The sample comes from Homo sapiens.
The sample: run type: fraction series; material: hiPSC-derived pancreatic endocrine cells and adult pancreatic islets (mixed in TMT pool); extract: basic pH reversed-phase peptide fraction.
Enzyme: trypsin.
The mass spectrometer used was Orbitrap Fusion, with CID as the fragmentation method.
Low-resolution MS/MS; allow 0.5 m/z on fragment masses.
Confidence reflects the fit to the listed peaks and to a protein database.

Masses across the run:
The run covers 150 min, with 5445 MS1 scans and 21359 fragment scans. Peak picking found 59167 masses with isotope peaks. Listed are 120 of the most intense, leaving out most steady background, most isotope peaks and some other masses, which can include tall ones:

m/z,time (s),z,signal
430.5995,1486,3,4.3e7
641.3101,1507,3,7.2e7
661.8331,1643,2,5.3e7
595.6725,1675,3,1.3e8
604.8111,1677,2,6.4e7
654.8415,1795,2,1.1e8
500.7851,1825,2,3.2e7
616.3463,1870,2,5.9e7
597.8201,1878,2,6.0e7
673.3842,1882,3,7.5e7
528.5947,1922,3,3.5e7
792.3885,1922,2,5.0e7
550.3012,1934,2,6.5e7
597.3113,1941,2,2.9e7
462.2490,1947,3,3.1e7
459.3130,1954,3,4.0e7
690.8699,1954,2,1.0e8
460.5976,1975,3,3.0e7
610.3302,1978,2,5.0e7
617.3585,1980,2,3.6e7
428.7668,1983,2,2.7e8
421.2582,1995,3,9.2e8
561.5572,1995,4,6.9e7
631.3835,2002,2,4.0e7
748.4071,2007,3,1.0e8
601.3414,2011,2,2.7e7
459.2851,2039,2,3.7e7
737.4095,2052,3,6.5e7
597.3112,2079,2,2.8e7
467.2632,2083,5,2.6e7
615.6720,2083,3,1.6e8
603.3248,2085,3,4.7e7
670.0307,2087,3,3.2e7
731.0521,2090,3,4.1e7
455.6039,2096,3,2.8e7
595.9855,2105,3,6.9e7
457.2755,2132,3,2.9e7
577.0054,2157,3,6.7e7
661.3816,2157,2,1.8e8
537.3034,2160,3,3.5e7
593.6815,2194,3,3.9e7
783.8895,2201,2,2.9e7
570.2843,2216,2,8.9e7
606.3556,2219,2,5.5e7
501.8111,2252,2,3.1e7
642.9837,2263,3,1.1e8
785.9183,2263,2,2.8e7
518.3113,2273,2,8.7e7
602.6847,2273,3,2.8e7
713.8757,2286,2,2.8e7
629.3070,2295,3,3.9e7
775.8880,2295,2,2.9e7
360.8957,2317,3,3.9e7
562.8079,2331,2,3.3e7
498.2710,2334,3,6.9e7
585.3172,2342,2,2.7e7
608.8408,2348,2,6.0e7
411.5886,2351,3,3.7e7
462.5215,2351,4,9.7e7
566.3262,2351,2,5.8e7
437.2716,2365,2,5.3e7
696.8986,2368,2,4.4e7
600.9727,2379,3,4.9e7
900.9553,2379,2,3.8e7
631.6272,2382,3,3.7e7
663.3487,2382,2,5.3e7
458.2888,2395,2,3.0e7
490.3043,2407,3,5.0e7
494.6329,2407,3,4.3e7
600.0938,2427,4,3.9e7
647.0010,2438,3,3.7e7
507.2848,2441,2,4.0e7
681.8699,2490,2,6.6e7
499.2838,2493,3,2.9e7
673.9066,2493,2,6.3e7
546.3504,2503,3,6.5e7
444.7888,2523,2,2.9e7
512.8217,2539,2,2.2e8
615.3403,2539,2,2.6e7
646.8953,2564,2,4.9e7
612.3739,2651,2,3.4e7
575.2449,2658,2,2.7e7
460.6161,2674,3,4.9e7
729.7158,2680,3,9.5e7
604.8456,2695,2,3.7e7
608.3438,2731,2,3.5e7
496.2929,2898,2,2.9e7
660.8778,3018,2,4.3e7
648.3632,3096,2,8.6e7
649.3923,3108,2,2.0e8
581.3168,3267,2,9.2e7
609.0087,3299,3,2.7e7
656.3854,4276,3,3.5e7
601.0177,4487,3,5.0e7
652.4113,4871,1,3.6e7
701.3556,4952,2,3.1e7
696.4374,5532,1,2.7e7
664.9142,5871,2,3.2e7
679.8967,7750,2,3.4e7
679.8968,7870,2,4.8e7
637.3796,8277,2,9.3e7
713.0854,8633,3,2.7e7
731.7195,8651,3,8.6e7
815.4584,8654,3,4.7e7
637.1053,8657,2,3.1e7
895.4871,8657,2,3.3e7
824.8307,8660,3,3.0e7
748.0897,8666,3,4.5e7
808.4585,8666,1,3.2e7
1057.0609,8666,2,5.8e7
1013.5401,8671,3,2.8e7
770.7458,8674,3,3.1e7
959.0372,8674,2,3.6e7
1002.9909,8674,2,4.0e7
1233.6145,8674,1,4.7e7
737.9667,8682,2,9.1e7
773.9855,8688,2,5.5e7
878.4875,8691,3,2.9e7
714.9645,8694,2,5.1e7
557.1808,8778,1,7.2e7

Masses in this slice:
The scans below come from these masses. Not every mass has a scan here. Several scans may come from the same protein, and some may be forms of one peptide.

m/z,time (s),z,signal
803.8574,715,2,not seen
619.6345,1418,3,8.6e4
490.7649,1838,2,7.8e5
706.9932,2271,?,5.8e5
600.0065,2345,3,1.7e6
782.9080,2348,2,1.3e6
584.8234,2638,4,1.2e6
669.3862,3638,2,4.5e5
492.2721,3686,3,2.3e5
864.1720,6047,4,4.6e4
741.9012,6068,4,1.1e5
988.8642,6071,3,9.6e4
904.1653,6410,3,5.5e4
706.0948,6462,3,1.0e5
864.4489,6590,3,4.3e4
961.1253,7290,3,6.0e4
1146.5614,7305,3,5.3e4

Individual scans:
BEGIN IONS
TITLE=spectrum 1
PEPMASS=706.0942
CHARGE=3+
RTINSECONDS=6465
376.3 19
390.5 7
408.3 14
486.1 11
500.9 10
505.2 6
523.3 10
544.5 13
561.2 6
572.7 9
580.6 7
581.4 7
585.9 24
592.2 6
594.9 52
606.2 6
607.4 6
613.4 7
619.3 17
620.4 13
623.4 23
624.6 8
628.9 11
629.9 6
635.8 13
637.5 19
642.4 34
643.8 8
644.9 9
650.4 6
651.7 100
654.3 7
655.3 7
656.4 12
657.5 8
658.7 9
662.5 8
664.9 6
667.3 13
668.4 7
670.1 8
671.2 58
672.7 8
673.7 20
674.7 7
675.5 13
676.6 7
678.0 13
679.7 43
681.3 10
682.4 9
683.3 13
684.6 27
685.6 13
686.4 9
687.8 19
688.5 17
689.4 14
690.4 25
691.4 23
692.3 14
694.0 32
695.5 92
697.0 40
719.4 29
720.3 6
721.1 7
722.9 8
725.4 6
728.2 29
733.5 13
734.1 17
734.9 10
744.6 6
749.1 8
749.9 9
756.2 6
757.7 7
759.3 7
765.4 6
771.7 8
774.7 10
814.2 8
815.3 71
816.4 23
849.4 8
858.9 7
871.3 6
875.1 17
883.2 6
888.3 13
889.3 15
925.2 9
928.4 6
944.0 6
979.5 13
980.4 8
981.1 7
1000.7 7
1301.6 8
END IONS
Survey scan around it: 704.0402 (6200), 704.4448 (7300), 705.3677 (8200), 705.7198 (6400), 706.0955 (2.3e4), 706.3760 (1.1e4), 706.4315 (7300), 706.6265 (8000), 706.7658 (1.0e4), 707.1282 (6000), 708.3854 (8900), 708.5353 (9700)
Rank 1: [+229.1629]-AK[+229.1629]GVWSTLPVNEK[+229.1629] (99%)
Source protein: YTH domain-containing protein 1 (YTHDC1, Q96MU7)
Assigned peaks:
m/z 651.7: b8++ or y9++
m/z 815.3: y5
m/z 594.9: b7++
m/z 642.4: b8-H2O++
m/z 585.9: b7-H2O++
m/z 816.4: y5 13C
m/z 376.3: y1
m/z 619.3: y3
m/z 408.3: y5++ or b4++
m/z 544.5: b6++
m/z 500.9: b5++
m/z 749.9: b10++
m/z 1301.6: b8
m/z 1000.7: b5
m/z 505.2: y2
m/z 928.4: y6

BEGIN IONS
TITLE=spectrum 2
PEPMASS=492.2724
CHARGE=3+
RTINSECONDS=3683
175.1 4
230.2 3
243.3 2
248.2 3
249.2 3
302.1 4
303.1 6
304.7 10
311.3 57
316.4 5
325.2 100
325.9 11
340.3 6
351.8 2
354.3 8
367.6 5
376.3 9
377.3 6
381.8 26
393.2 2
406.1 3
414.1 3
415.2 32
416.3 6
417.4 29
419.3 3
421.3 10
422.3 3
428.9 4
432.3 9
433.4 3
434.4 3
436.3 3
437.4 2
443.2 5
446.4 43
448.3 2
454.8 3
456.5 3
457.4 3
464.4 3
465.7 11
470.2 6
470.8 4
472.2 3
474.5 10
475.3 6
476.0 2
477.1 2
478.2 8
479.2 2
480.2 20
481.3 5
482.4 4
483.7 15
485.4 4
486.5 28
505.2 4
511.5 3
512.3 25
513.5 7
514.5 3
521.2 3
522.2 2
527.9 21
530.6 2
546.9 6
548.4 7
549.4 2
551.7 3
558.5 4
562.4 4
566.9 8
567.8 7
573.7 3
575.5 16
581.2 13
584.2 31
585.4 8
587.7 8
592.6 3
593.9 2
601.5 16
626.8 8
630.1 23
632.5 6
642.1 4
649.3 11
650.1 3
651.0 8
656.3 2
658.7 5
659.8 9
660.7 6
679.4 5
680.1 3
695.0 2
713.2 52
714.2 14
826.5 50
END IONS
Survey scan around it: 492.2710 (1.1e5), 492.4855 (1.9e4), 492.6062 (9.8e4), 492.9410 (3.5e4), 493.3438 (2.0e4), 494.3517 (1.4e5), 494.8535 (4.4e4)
Rank 1: [+229.1629]-AGGPHLEYFVR (99%)
Source protein: Tyrosine 3-monooxygenase (TH, P07101)
Assigned peaks:
m/z 325.2: b5++
m/z 713.2: y5
m/z 826.5: y6
m/z 446.4: b7++
m/z 415.2: b3
m/z 584.2: y4
m/z 486.5: precursor-H2O+++
m/z 381.8: b6++
m/z 512.3: b4
m/z 527.9: b8++
m/z 601.5: b9++
m/z 714.2: y5 13C
m/z 649.3: b5
m/z 421.3: y3
m/z 585.4: y4 13C
m/z 416.3: b3 13C
m/z 175.1: y1
m/z 422.3: y3 13C

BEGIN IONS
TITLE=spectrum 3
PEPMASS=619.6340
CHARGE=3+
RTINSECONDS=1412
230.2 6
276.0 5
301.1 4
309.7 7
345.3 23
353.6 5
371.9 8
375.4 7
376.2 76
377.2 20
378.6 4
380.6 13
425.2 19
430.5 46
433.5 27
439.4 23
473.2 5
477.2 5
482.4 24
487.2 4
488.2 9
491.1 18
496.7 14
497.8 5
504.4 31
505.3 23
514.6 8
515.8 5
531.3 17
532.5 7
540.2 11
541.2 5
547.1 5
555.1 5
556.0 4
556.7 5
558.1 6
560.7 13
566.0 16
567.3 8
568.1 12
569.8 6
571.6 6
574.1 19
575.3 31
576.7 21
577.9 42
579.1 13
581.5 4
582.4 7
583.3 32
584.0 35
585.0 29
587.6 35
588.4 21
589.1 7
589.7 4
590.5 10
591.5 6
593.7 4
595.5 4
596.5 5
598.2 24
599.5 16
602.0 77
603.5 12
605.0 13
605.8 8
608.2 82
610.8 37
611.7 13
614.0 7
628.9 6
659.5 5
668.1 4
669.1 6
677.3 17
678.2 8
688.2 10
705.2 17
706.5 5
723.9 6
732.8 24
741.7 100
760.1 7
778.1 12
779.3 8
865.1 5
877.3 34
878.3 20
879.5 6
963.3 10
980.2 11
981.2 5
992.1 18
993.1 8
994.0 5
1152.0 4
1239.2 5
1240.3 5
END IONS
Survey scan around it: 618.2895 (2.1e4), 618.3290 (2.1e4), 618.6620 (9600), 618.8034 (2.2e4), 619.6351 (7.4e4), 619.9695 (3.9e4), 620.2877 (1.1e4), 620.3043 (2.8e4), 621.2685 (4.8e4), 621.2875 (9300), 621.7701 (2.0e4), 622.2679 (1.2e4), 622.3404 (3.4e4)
Rank 1: [+229.1629]-C[+57.0215]EGTTVDC[+57.0215]SNQK[+229.1629] (99%)
Source protein: Slit homolog 2 protein (SLIT2, O94813)
Assigned peaks:
m/z 741.7: b11++
m/z 376.2: y1
m/z 430.5: b6-H2O++
m/z 877.3: b6
m/z 504.4: y2
m/z 433.5: y5++
m/z 439.4: b6++
m/z 576.7: b8++
m/z 878.3: b6 13C
m/z 377.2: y1 13C
m/z 491.1: y6++ or a2
m/z 531.3: y7-H2O++
m/z 705.2: y4
m/z 677.3: b4 or b10++
m/z 496.7: b7++
m/z 540.2: y7++

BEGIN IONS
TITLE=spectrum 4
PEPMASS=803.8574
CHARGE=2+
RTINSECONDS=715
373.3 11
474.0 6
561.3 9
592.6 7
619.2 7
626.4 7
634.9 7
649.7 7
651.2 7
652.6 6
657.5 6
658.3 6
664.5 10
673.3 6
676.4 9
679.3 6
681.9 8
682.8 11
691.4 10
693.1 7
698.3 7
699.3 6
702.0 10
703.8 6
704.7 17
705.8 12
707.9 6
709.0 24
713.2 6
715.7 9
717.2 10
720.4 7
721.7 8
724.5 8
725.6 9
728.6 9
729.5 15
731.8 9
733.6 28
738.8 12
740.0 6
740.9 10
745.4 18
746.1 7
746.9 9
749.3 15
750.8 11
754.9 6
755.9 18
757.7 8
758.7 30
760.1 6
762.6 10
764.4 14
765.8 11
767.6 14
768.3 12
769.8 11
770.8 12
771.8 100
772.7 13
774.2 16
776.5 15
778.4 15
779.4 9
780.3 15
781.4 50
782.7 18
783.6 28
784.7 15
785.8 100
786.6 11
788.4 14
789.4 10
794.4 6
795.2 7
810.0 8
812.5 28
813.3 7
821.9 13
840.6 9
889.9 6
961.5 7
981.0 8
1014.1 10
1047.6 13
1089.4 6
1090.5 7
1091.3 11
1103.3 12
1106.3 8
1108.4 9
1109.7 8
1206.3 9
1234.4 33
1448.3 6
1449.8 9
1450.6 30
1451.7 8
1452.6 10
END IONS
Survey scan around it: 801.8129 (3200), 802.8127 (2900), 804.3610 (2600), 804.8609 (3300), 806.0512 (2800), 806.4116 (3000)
Rank 1: [+229.1629]-GGC[+57.0215]GPQC[+57.0215]C[+57.0215]QPTR (90%)
Source protein: Slit homolog 3 protein (SLIT3, O75094)
Assigned peaks:
m/z 1234.4: b9
m/z 768.3: b6-H2O
m/z 1103.3: y9
m/z 373.3: y3
m/z 561.3: b4
m/z 1106.3: b8
m/z 1089.4: b8-NH3
m/z 658.3: b5

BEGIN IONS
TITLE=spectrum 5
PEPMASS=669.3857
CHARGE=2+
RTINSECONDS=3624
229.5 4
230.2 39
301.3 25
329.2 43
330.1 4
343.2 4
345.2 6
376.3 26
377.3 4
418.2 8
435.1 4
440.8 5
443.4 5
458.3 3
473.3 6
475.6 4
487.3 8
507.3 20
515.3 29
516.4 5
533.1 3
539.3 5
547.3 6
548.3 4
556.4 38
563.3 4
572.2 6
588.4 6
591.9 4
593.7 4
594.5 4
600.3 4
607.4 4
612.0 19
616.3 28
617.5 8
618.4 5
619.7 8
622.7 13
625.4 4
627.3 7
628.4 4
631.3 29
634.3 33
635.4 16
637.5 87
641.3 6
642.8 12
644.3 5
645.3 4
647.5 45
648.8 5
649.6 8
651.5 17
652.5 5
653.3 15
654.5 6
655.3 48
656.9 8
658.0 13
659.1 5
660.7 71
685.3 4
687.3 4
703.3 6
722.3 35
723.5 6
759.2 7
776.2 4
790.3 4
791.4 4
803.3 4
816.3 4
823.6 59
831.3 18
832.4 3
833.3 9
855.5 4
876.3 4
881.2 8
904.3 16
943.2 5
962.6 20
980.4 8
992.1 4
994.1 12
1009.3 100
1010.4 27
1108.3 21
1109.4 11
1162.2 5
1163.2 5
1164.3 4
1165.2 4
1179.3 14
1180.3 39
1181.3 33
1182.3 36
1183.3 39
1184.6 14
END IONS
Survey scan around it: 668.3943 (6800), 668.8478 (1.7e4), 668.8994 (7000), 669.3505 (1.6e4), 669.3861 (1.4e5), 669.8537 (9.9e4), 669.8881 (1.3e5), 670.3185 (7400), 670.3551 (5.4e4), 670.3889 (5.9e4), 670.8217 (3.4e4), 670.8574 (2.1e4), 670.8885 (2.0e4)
Rank 1: [+229.1629]-VWTSQMK[+229.1629] (99%)
Source protein: 6-phosphofructo-2-kinase/fructose-2,6-bisphosphatase 4 (PFKFB4, Q16877)
Assigned peaks:
m/z 1009.3: y6
m/z 660.7: precursor-H2O++
m/z 823.6: y5
m/z 329.2: b1
m/z 722.3: y4
m/z 515.3: b2
m/z 616.3: b3
m/z 1010.4: y6 13C
m/z 376.3: y1
m/z 301.3: a1
m/z 962.6: b6
m/z 507.3: y2
m/z 831.3: b5
m/z 487.3: a2
m/z 723.5: y4 13C
m/z 588.4: a3
m/z 703.3: b4
m/z 516.4: b2 13C
m/z 377.3: y1 13C
m/z 832.4: b5 13C

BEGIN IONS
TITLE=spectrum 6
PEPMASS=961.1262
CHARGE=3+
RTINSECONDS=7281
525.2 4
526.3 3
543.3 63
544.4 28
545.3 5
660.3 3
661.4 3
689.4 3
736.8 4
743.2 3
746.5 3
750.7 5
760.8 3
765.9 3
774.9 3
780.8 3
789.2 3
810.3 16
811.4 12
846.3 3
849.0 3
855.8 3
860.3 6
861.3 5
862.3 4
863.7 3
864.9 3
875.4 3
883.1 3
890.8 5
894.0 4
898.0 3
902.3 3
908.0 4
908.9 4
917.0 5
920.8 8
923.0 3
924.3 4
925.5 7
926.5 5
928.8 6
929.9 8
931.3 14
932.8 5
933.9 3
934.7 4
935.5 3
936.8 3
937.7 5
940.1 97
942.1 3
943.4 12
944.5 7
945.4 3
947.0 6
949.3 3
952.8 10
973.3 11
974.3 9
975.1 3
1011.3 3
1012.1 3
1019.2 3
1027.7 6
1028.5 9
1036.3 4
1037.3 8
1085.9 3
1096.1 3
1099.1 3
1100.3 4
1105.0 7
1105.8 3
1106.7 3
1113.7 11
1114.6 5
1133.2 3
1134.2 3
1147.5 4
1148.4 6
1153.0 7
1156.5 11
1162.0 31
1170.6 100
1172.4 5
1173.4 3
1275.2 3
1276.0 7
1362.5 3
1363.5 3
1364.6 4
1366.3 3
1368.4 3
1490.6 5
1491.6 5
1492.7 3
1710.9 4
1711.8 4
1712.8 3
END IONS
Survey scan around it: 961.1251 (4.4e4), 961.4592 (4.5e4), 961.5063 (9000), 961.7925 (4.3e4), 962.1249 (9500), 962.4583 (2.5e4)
Rank 1: [+229.1629]-WSGQTAIC[+57.0215]DNGAGYC[+57.0215]SNPGIPIGTR (99%)
Source protein: Complement factor B (CFB, P00751)
Assigned peaks:
m/z 543.3: y5
m/z 1162.0: y22++
m/z 544.4: y5 13C
m/z 810.3: y8
m/z 1113.7: b19++
m/z 973.3: b7
m/z 974.3: b7 13C
m/z 860.3: b6
m/z 1491.6: b12 13C
m/z 1490.6: b12
m/z 924.3: y9
m/z 525.2: y5-H2O
m/z 1363.5: b10 13C
m/z 1362.5: b10
m/z 789.2: b5

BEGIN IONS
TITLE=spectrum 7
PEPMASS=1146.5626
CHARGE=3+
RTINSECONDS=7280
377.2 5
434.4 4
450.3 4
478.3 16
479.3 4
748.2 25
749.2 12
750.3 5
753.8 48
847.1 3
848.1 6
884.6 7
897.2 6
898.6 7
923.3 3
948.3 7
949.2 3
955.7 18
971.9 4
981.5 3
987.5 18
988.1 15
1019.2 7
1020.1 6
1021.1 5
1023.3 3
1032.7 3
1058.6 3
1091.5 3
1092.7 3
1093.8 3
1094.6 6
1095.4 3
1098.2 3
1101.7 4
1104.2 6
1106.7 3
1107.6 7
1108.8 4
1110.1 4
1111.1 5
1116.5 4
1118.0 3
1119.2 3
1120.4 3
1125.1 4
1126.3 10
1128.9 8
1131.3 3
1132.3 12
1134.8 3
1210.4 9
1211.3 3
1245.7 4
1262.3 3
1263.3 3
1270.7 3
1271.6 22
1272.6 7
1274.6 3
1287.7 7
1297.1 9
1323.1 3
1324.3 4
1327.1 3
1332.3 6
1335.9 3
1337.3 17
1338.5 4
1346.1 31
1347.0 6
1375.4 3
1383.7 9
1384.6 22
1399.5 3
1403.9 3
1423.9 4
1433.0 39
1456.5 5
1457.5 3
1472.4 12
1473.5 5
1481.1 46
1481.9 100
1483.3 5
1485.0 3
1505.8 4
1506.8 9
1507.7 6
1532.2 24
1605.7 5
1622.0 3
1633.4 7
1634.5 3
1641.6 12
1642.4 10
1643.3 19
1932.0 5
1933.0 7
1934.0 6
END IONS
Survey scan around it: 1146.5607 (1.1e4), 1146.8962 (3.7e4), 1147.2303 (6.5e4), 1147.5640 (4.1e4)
Rank 1: [+229.1629]-FTPPPQPQQC[+57.0215]MEFDK[+229.1629]EATVPC[+57.0215]SATGR (90%)
Source protein: Inactive tyrosine-protein kinase 7 (PTK7, Q13308)
Assigned peaks:
m/z 753.8: y12++
m/z 1481.1: y24++
m/z 1346.1: b19++
m/z 748.2: y7
m/z 987.5: y24+++
m/z 478.3: b2
m/z 749.2: y7 13C
m/z 1210.4: b16++
m/z 1383.7: y22++
m/z 1933.0: b14
m/z 1934.0: b14 13C
m/z 377.2: b1
m/z 1505.8: y12
m/z 1245.7: b17++
m/z 479.3: b2 13C
m/z 450.3: a2

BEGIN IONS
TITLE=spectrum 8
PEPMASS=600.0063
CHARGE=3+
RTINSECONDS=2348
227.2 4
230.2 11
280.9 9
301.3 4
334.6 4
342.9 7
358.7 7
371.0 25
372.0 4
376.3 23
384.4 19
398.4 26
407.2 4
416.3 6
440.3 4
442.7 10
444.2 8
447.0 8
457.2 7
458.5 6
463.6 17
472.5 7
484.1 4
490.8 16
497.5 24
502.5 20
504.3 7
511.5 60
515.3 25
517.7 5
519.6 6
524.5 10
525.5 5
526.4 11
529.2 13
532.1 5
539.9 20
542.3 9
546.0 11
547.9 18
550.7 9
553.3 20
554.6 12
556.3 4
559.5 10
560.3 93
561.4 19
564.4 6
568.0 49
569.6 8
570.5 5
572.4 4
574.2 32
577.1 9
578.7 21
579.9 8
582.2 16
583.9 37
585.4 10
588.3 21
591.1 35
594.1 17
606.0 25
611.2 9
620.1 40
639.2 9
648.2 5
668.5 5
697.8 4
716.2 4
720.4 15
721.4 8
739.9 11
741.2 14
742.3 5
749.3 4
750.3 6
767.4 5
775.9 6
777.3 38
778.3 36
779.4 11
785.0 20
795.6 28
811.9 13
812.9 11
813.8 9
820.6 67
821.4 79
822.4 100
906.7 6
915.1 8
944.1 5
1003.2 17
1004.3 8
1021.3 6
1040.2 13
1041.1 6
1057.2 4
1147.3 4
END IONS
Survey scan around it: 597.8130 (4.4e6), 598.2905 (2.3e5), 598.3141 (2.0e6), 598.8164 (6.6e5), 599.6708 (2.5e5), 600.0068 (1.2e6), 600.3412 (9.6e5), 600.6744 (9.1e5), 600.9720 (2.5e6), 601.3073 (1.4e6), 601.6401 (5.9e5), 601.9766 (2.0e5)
Rank 1: [+229.1629]-ARLPQPEGC[+57.0215]PSK[+229.1629] (99%)
Source protein: Inactive tyrosine-protein kinase 7 (PTK7, Q13308)
Assigned peaks:
m/z 560.3: y3
m/z 511.5: b7++
m/z 620.1: b9++
m/z 777.3: y5
m/z 795.6: b5
m/z 398.4: b5++
m/z 376.3: y1
m/z 553.3: b3-NH3
m/z 502.5: y7++ or b7-H2O++
m/z 539.9: b8++
m/z 561.4: y3 13C
m/z 594.1: precursor-H2O+++
m/z 720.4: y4
m/z 280.9: y3++
m/z 542.3: a3 or y3-H2O
m/z 447.0: b6++
m/z 721.4: y4 13C
m/z 457.2: b2
m/z 668.5: b10++
m/z 301.3: b1
m/z 440.3: b2-NH3

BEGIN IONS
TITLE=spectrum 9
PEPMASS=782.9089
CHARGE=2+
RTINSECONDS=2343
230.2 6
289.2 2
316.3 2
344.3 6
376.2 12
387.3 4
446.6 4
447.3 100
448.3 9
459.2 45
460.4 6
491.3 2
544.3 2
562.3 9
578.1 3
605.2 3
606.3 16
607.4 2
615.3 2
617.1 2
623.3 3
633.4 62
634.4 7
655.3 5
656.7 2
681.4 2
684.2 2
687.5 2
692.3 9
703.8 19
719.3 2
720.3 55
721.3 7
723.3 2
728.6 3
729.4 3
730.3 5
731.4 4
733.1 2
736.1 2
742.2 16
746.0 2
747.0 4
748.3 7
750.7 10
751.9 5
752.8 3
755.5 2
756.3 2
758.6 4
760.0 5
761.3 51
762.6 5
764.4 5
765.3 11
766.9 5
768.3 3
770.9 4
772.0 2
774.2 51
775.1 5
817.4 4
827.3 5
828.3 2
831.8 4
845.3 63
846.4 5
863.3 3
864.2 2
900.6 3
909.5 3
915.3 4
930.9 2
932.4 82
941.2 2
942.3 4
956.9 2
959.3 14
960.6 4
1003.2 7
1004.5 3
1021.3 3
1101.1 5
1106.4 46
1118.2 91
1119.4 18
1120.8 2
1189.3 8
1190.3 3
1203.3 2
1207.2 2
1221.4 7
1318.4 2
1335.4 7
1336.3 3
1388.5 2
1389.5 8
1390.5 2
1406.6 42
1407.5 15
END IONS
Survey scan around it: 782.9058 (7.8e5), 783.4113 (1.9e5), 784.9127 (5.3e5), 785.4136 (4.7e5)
Rank 1: [+229.1629]-NDFNPDADAK[+229.1629] (90%)
Source protein: Annexin A6 (ANXA6, P08133)
Assigned peaks:
m/z 447.3: y2
m/z 1118.2: b8
m/z 932.4: b6
m/z 845.3: y6
m/z 633.4: y4
m/z 720.3: b4
m/z 774.2: precursor-H2O++
m/z 1106.4: y8
m/z 459.2: b2
m/z 1119.4: b8 13C
m/z 606.3: b3
m/z 959.3: y7
m/z 376.2: y1
m/z 448.3: y2 13C
m/z 562.3: y3
m/z 692.3: a4
m/z 721.3: b4 13C
m/z 634.4: y4 13C
m/z 748.3: y5
m/z 344.3: b1
m/z 846.4: y6 13C
m/z 730.3: y5-H2O
m/z 827.3: y6-H2O
m/z 817.4: b5
m/z 915.3: b6-NH3
m/z 578.1: a3
m/z 615.3: y4-H2O
m/z 544.3: y3-H2O
m/z 607.4: b3 13C

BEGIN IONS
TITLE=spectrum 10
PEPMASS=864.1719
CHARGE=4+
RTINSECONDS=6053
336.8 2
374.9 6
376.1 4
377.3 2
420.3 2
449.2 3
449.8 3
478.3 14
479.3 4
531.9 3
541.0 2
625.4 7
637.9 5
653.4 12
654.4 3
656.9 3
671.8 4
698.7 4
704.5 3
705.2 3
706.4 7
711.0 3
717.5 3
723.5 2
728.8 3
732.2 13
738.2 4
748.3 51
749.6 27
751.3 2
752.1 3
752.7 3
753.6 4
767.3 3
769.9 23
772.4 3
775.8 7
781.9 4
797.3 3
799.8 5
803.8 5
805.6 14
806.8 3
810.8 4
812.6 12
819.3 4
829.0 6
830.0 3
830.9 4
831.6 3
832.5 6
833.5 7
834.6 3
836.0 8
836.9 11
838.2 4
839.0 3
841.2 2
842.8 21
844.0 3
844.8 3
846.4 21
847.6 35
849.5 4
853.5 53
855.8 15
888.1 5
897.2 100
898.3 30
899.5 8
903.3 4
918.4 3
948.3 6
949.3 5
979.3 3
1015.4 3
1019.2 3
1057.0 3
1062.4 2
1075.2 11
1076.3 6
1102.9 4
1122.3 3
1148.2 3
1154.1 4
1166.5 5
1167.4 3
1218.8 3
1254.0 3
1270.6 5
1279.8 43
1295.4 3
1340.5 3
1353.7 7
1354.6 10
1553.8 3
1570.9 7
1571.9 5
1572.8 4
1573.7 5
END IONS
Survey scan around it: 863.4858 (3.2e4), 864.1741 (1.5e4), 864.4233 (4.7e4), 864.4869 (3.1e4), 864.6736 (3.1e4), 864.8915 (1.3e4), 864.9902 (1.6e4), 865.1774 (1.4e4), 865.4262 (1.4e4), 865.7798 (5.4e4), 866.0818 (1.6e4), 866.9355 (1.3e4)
Rank 1: [+229.1629]-FTPPPQPQQC[+57.0215]M[+15.9949]EFDK[+229.1629]EATVPC[+57.0215]SATGR (99%)
Source protein: Inactive tyrosine-protein kinase 7 (PTK7, Q13308)
Assigned peaks:
m/z 853.5: y20+++
m/z 748.3: y7
m/z 847.6: y8
m/z 478.3: b2
m/z 479.3: b2 13C

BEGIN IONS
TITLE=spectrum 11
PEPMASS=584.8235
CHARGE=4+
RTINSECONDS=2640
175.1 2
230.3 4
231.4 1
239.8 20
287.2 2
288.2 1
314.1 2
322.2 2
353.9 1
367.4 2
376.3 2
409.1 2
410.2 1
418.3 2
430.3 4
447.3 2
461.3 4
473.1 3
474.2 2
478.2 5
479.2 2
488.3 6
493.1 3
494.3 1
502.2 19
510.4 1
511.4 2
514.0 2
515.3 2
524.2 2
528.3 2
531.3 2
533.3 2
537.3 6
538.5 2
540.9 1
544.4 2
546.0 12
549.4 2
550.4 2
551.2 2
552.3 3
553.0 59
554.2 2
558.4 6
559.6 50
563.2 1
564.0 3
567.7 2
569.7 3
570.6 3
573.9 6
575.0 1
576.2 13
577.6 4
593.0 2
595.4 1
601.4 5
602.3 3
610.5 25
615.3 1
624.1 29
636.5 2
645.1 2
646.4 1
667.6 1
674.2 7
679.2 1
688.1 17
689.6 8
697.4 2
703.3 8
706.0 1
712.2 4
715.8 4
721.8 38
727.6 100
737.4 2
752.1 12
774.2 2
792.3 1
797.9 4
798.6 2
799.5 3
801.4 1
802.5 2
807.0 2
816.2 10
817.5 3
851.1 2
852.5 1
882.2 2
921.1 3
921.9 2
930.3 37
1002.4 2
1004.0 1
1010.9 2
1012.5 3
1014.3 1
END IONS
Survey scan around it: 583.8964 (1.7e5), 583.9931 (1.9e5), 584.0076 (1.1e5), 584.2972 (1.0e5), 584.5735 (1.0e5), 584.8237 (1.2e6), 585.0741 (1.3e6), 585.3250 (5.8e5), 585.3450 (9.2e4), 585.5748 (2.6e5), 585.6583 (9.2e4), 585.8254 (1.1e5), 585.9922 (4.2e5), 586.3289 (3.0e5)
Rank 1: [+229.1629]-SLQSK[+229.1629]DEQQQLDFRR (99%)
Source protein: Inactive tyrosine-protein kinase 7 (PTK7, Q13308)
Assigned peaks:
m/z 559.6: b6++
m/z 721.8: b14+++
m/z 930.3: b12++
m/z 624.1: b7++
m/z 610.5: y9++
m/z 239.8: y3++
m/z 502.2: b5++
m/z 688.1: b8++
m/z 576.2: y4-NH3
m/z 546.0: y8++
m/z 752.1: b9++
m/z 816.2: b10++
m/z 558.4: b3
m/z 478.2: y3
m/z 430.3: b2
m/z 461.3: y3-NH3
m/z 817.5: y6-NH3
m/z 175.1: y1
m/z 479.2: y3 13C

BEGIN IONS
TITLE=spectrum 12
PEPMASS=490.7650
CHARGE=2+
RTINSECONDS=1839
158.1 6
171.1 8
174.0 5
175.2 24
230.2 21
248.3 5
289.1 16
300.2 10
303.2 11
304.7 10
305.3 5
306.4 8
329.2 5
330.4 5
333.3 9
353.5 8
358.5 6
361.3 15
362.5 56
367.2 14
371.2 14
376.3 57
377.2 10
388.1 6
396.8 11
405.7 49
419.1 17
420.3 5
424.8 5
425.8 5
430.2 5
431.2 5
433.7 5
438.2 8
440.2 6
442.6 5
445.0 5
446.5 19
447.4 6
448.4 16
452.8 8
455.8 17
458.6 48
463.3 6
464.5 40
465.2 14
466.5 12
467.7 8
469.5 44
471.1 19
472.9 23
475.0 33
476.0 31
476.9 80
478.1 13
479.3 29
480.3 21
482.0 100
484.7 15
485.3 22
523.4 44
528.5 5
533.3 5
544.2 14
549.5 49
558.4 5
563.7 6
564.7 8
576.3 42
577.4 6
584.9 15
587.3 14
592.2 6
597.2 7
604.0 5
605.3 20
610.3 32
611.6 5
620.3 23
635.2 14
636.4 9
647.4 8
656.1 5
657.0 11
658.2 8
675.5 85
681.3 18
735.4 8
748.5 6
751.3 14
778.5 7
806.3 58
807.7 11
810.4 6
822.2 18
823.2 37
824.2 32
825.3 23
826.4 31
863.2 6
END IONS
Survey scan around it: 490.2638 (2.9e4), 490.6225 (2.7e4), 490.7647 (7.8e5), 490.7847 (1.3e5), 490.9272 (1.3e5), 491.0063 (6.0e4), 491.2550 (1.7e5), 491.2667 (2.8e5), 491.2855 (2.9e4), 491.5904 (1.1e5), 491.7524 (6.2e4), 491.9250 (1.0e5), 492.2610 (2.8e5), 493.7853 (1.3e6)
Rank 1: no reliable match

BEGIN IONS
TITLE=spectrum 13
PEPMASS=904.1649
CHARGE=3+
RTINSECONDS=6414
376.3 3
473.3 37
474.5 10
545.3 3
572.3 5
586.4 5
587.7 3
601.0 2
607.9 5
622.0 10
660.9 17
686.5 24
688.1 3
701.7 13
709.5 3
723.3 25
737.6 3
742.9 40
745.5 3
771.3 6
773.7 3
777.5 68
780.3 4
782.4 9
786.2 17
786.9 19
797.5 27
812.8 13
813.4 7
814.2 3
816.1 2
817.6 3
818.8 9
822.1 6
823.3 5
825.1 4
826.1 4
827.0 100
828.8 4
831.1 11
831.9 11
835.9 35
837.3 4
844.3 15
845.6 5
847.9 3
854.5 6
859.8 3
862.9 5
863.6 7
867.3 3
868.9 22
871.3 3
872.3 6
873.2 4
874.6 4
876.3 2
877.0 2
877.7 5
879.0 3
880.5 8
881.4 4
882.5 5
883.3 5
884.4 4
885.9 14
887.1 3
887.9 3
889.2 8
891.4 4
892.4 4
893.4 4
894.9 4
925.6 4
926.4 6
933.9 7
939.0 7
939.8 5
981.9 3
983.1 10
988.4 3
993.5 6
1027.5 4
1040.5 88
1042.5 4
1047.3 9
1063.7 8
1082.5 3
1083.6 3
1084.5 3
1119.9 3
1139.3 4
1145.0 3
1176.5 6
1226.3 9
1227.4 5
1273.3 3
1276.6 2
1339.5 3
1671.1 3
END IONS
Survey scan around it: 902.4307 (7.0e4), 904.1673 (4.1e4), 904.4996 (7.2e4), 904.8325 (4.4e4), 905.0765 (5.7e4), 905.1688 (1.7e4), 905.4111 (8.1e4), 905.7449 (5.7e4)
Rank 1: [+229.1629]-K[+229.1629]QSVANGVEISVPVPSDADSPR (99%)
Source protein: AP-1 complex subunit mu-2 (AP1M2, Q9Y6Q5)
Assigned peaks:
m/z 827.0: b12-H2O++
m/z 1040.5: y10
m/z 777.5: b11-H2O++
m/z 742.9: b10++
m/z 835.9: b12++
m/z 686.5: b9++
m/z 786.9: b11++
m/z 844.3: y8
m/z 812.8: y16++
m/z 622.0: b8++
m/z 1083.6: b17++
m/z 1671.1: b12
m/z 545.3: y5

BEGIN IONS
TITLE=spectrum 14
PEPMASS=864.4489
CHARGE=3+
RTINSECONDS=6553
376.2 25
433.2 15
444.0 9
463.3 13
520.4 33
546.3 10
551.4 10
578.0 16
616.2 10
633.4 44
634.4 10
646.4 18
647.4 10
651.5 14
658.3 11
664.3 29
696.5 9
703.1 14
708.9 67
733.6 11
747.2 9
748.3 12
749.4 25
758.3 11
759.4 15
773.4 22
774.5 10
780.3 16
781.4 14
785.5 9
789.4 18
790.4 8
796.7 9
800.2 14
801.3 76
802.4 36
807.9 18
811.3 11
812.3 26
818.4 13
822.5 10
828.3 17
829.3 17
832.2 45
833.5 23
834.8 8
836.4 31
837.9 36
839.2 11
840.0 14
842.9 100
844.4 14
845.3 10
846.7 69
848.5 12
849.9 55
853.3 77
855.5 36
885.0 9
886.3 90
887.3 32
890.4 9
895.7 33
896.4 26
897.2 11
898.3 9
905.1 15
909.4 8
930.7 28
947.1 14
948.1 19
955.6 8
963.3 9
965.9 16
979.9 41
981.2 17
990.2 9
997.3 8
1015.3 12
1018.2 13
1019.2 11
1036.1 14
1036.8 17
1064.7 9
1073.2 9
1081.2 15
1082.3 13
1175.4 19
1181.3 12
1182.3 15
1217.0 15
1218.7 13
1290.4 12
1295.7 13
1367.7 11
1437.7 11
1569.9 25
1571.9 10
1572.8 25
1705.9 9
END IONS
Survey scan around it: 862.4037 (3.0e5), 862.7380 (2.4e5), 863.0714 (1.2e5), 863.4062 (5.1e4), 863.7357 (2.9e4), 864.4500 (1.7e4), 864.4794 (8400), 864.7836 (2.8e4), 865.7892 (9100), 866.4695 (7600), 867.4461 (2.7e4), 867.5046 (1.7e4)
Rank 1: [+229.1629]-SAYLHPQQFDC[+57.0215]EPGVLGSK[+229.1629] (99%)
Source protein: Tripartite motif-containing protein 26 (TRIM26, Q12899)
Assigned peaks:
m/z 886.3: y7
m/z 853.3: b12++
m/z 801.3: b5
m/z 708.9: b10++
m/z 633.4: y4
m/z 979.9: b15++
m/z 802.4: b5 13C
m/z 520.4: y3
m/z 895.7: y14++
m/z 887.3: y7 13C
m/z 664.3: b4
m/z 930.7: b14++
m/z 376.2: y1
m/z 789.4: y6
m/z 1036.8: b16++
m/z 578.0: b8++
m/z 651.5: b9++
m/z 463.3: y2
m/z 1290.4: y10
m/z 1437.7: y11
m/z 634.4: y4 13C
m/z 551.4: b3
m/z 1705.9: b12
m/z 790.4: y6 13C

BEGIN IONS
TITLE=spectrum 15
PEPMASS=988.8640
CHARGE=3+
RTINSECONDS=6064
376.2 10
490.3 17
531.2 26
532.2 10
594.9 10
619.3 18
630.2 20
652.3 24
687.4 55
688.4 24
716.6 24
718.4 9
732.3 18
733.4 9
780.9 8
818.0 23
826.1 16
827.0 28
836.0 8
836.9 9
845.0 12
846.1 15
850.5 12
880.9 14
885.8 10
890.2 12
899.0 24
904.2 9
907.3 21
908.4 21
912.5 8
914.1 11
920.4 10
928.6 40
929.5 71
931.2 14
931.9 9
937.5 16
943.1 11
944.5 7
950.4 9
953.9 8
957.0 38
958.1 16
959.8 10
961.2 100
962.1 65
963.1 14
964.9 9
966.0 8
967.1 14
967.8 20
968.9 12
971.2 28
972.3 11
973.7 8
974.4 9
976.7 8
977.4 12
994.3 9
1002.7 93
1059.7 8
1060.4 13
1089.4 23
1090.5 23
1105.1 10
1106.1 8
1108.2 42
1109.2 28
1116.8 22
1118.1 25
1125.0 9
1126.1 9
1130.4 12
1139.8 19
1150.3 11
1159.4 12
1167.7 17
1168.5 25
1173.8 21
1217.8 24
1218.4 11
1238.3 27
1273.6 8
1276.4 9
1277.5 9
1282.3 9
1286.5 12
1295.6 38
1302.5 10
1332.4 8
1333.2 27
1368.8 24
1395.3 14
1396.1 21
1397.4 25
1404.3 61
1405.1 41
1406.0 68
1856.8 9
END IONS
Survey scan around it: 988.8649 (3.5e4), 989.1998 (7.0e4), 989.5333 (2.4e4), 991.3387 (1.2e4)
Rank 1: [+229.1629]-ATEVSEDFPAQEENVK[+229.1629]LENK[+229.1629] (99%)
Source protein: Protein C-mannosyl-transferase DPY19L3 (DPY19L3, Q6ZPD9)
Assigned peaks:
m/z 961.2: b7
m/z 1002.7: y13++
m/z 962.1: b7 13C
m/z 1404.3: b11
m/z 1108.2: b8
m/z 1405.1: b11 13C
m/z 928.6: y12++
m/z 1295.6: b19++
m/z 1109.2: b8 13C
m/z 1238.3: b18++
m/z 531.2: b3
m/z 1217.8: y17++
m/z 1089.4: y5
m/z 1116.8: b16++
m/z 1173.8: b17++
m/z 630.2: b4
m/z 732.3: y4
m/z 1167.7: y16++
m/z 846.1: b6
m/z 845.0: y10++
m/z 943.1: b7-H2O
m/z 1302.5: y7
m/z 532.2: b3 13C
m/z 1276.4: b10
m/z 1282.3: y18++
m/z 1277.5: b10 13C
m/z 1856.8: y12
m/z 733.4: y4 13C
m/z 1332.4: y19++
m/z 780.9: y9++

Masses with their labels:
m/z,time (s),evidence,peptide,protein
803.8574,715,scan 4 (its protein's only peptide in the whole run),[+229.1629]-GGC[+57.0215]GPQC[+57.0215]C[+57.0215]QPTR,SLIT3 (rests on one peptide)
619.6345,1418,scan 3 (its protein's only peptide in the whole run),[+229.1629]-C[+57.0215]EGTTVDC[+57.0215]SNQK[+229.1629],SLIT2 (rests on one peptide)
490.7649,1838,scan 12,unknown,-
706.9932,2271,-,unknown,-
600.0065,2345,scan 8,[+229.1629]-ARLPQPEGC[+57.0215]PSK[+229.1629],PTK7
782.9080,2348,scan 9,[+229.1629]-NDFNPDADAK[+229.1629],ANXA6
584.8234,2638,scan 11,[+229.1629]-SLQSK[+229.1629]DEQQQLDFRR,PTK7
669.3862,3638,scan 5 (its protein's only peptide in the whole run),[+229.1629]-VWTSQMK[+229.1629],PFKFB4 (rests on one peptide)
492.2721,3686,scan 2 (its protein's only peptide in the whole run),[+229.1629]-AGGPHLEYFVR,TH (rests on one peptide)
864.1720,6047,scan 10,[+229.1629]-FTPPPQPQQC[+57.0215]M[+15.9949]EFDK[+229.1629]EATVPC[+57.0215]SATGR,PTK7
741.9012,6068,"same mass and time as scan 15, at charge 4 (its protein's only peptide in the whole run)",[+229.1629]-ATEVSEDFPAQEENVK[+229.1629]LENK[+229.1629],DPY19L3 (rests on one peptide)
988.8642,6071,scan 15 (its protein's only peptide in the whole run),[+229.1629]-ATEVSEDFPAQEENVK[+229.1629]LENK[+229.1629],DPY19L3 (rests on one peptide)
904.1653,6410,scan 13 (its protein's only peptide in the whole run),[+229.1629]-K[+229.1629]QSVANGVEISVPVPSDADSPR,AP1M2 (rests on one peptide)
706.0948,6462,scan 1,[+229.1629]-AK[+229.1629]GVWSTLPVNEK[+229.1629],YTHDC1
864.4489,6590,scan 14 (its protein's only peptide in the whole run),[+229.1629]-SAYLHPQQFDC[+57.0215]EPGVLGSK[+229.1629],TRIM26 (rests on one peptide)
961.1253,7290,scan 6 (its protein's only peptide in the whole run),[+229.1629]-WSGQTAIC[+57.0215]DNGAGYC[+57.0215]SNPGIPIGTR,CFB (rests on one peptide)
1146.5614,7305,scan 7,[+229.1629]-FTPPPQPQQC[+57.0215]MEFDK[+229.1629]EATVPC[+57.0215]SATGR,PTK7

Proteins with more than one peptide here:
- Scans 7, 8, 10 and 11: 3 peptides of Inactive tyrosine-protein kinase 7 (PTK7, Q13308). These scans cover residues 504-529, 831-845 and 1024-1035 of its 1070 residues.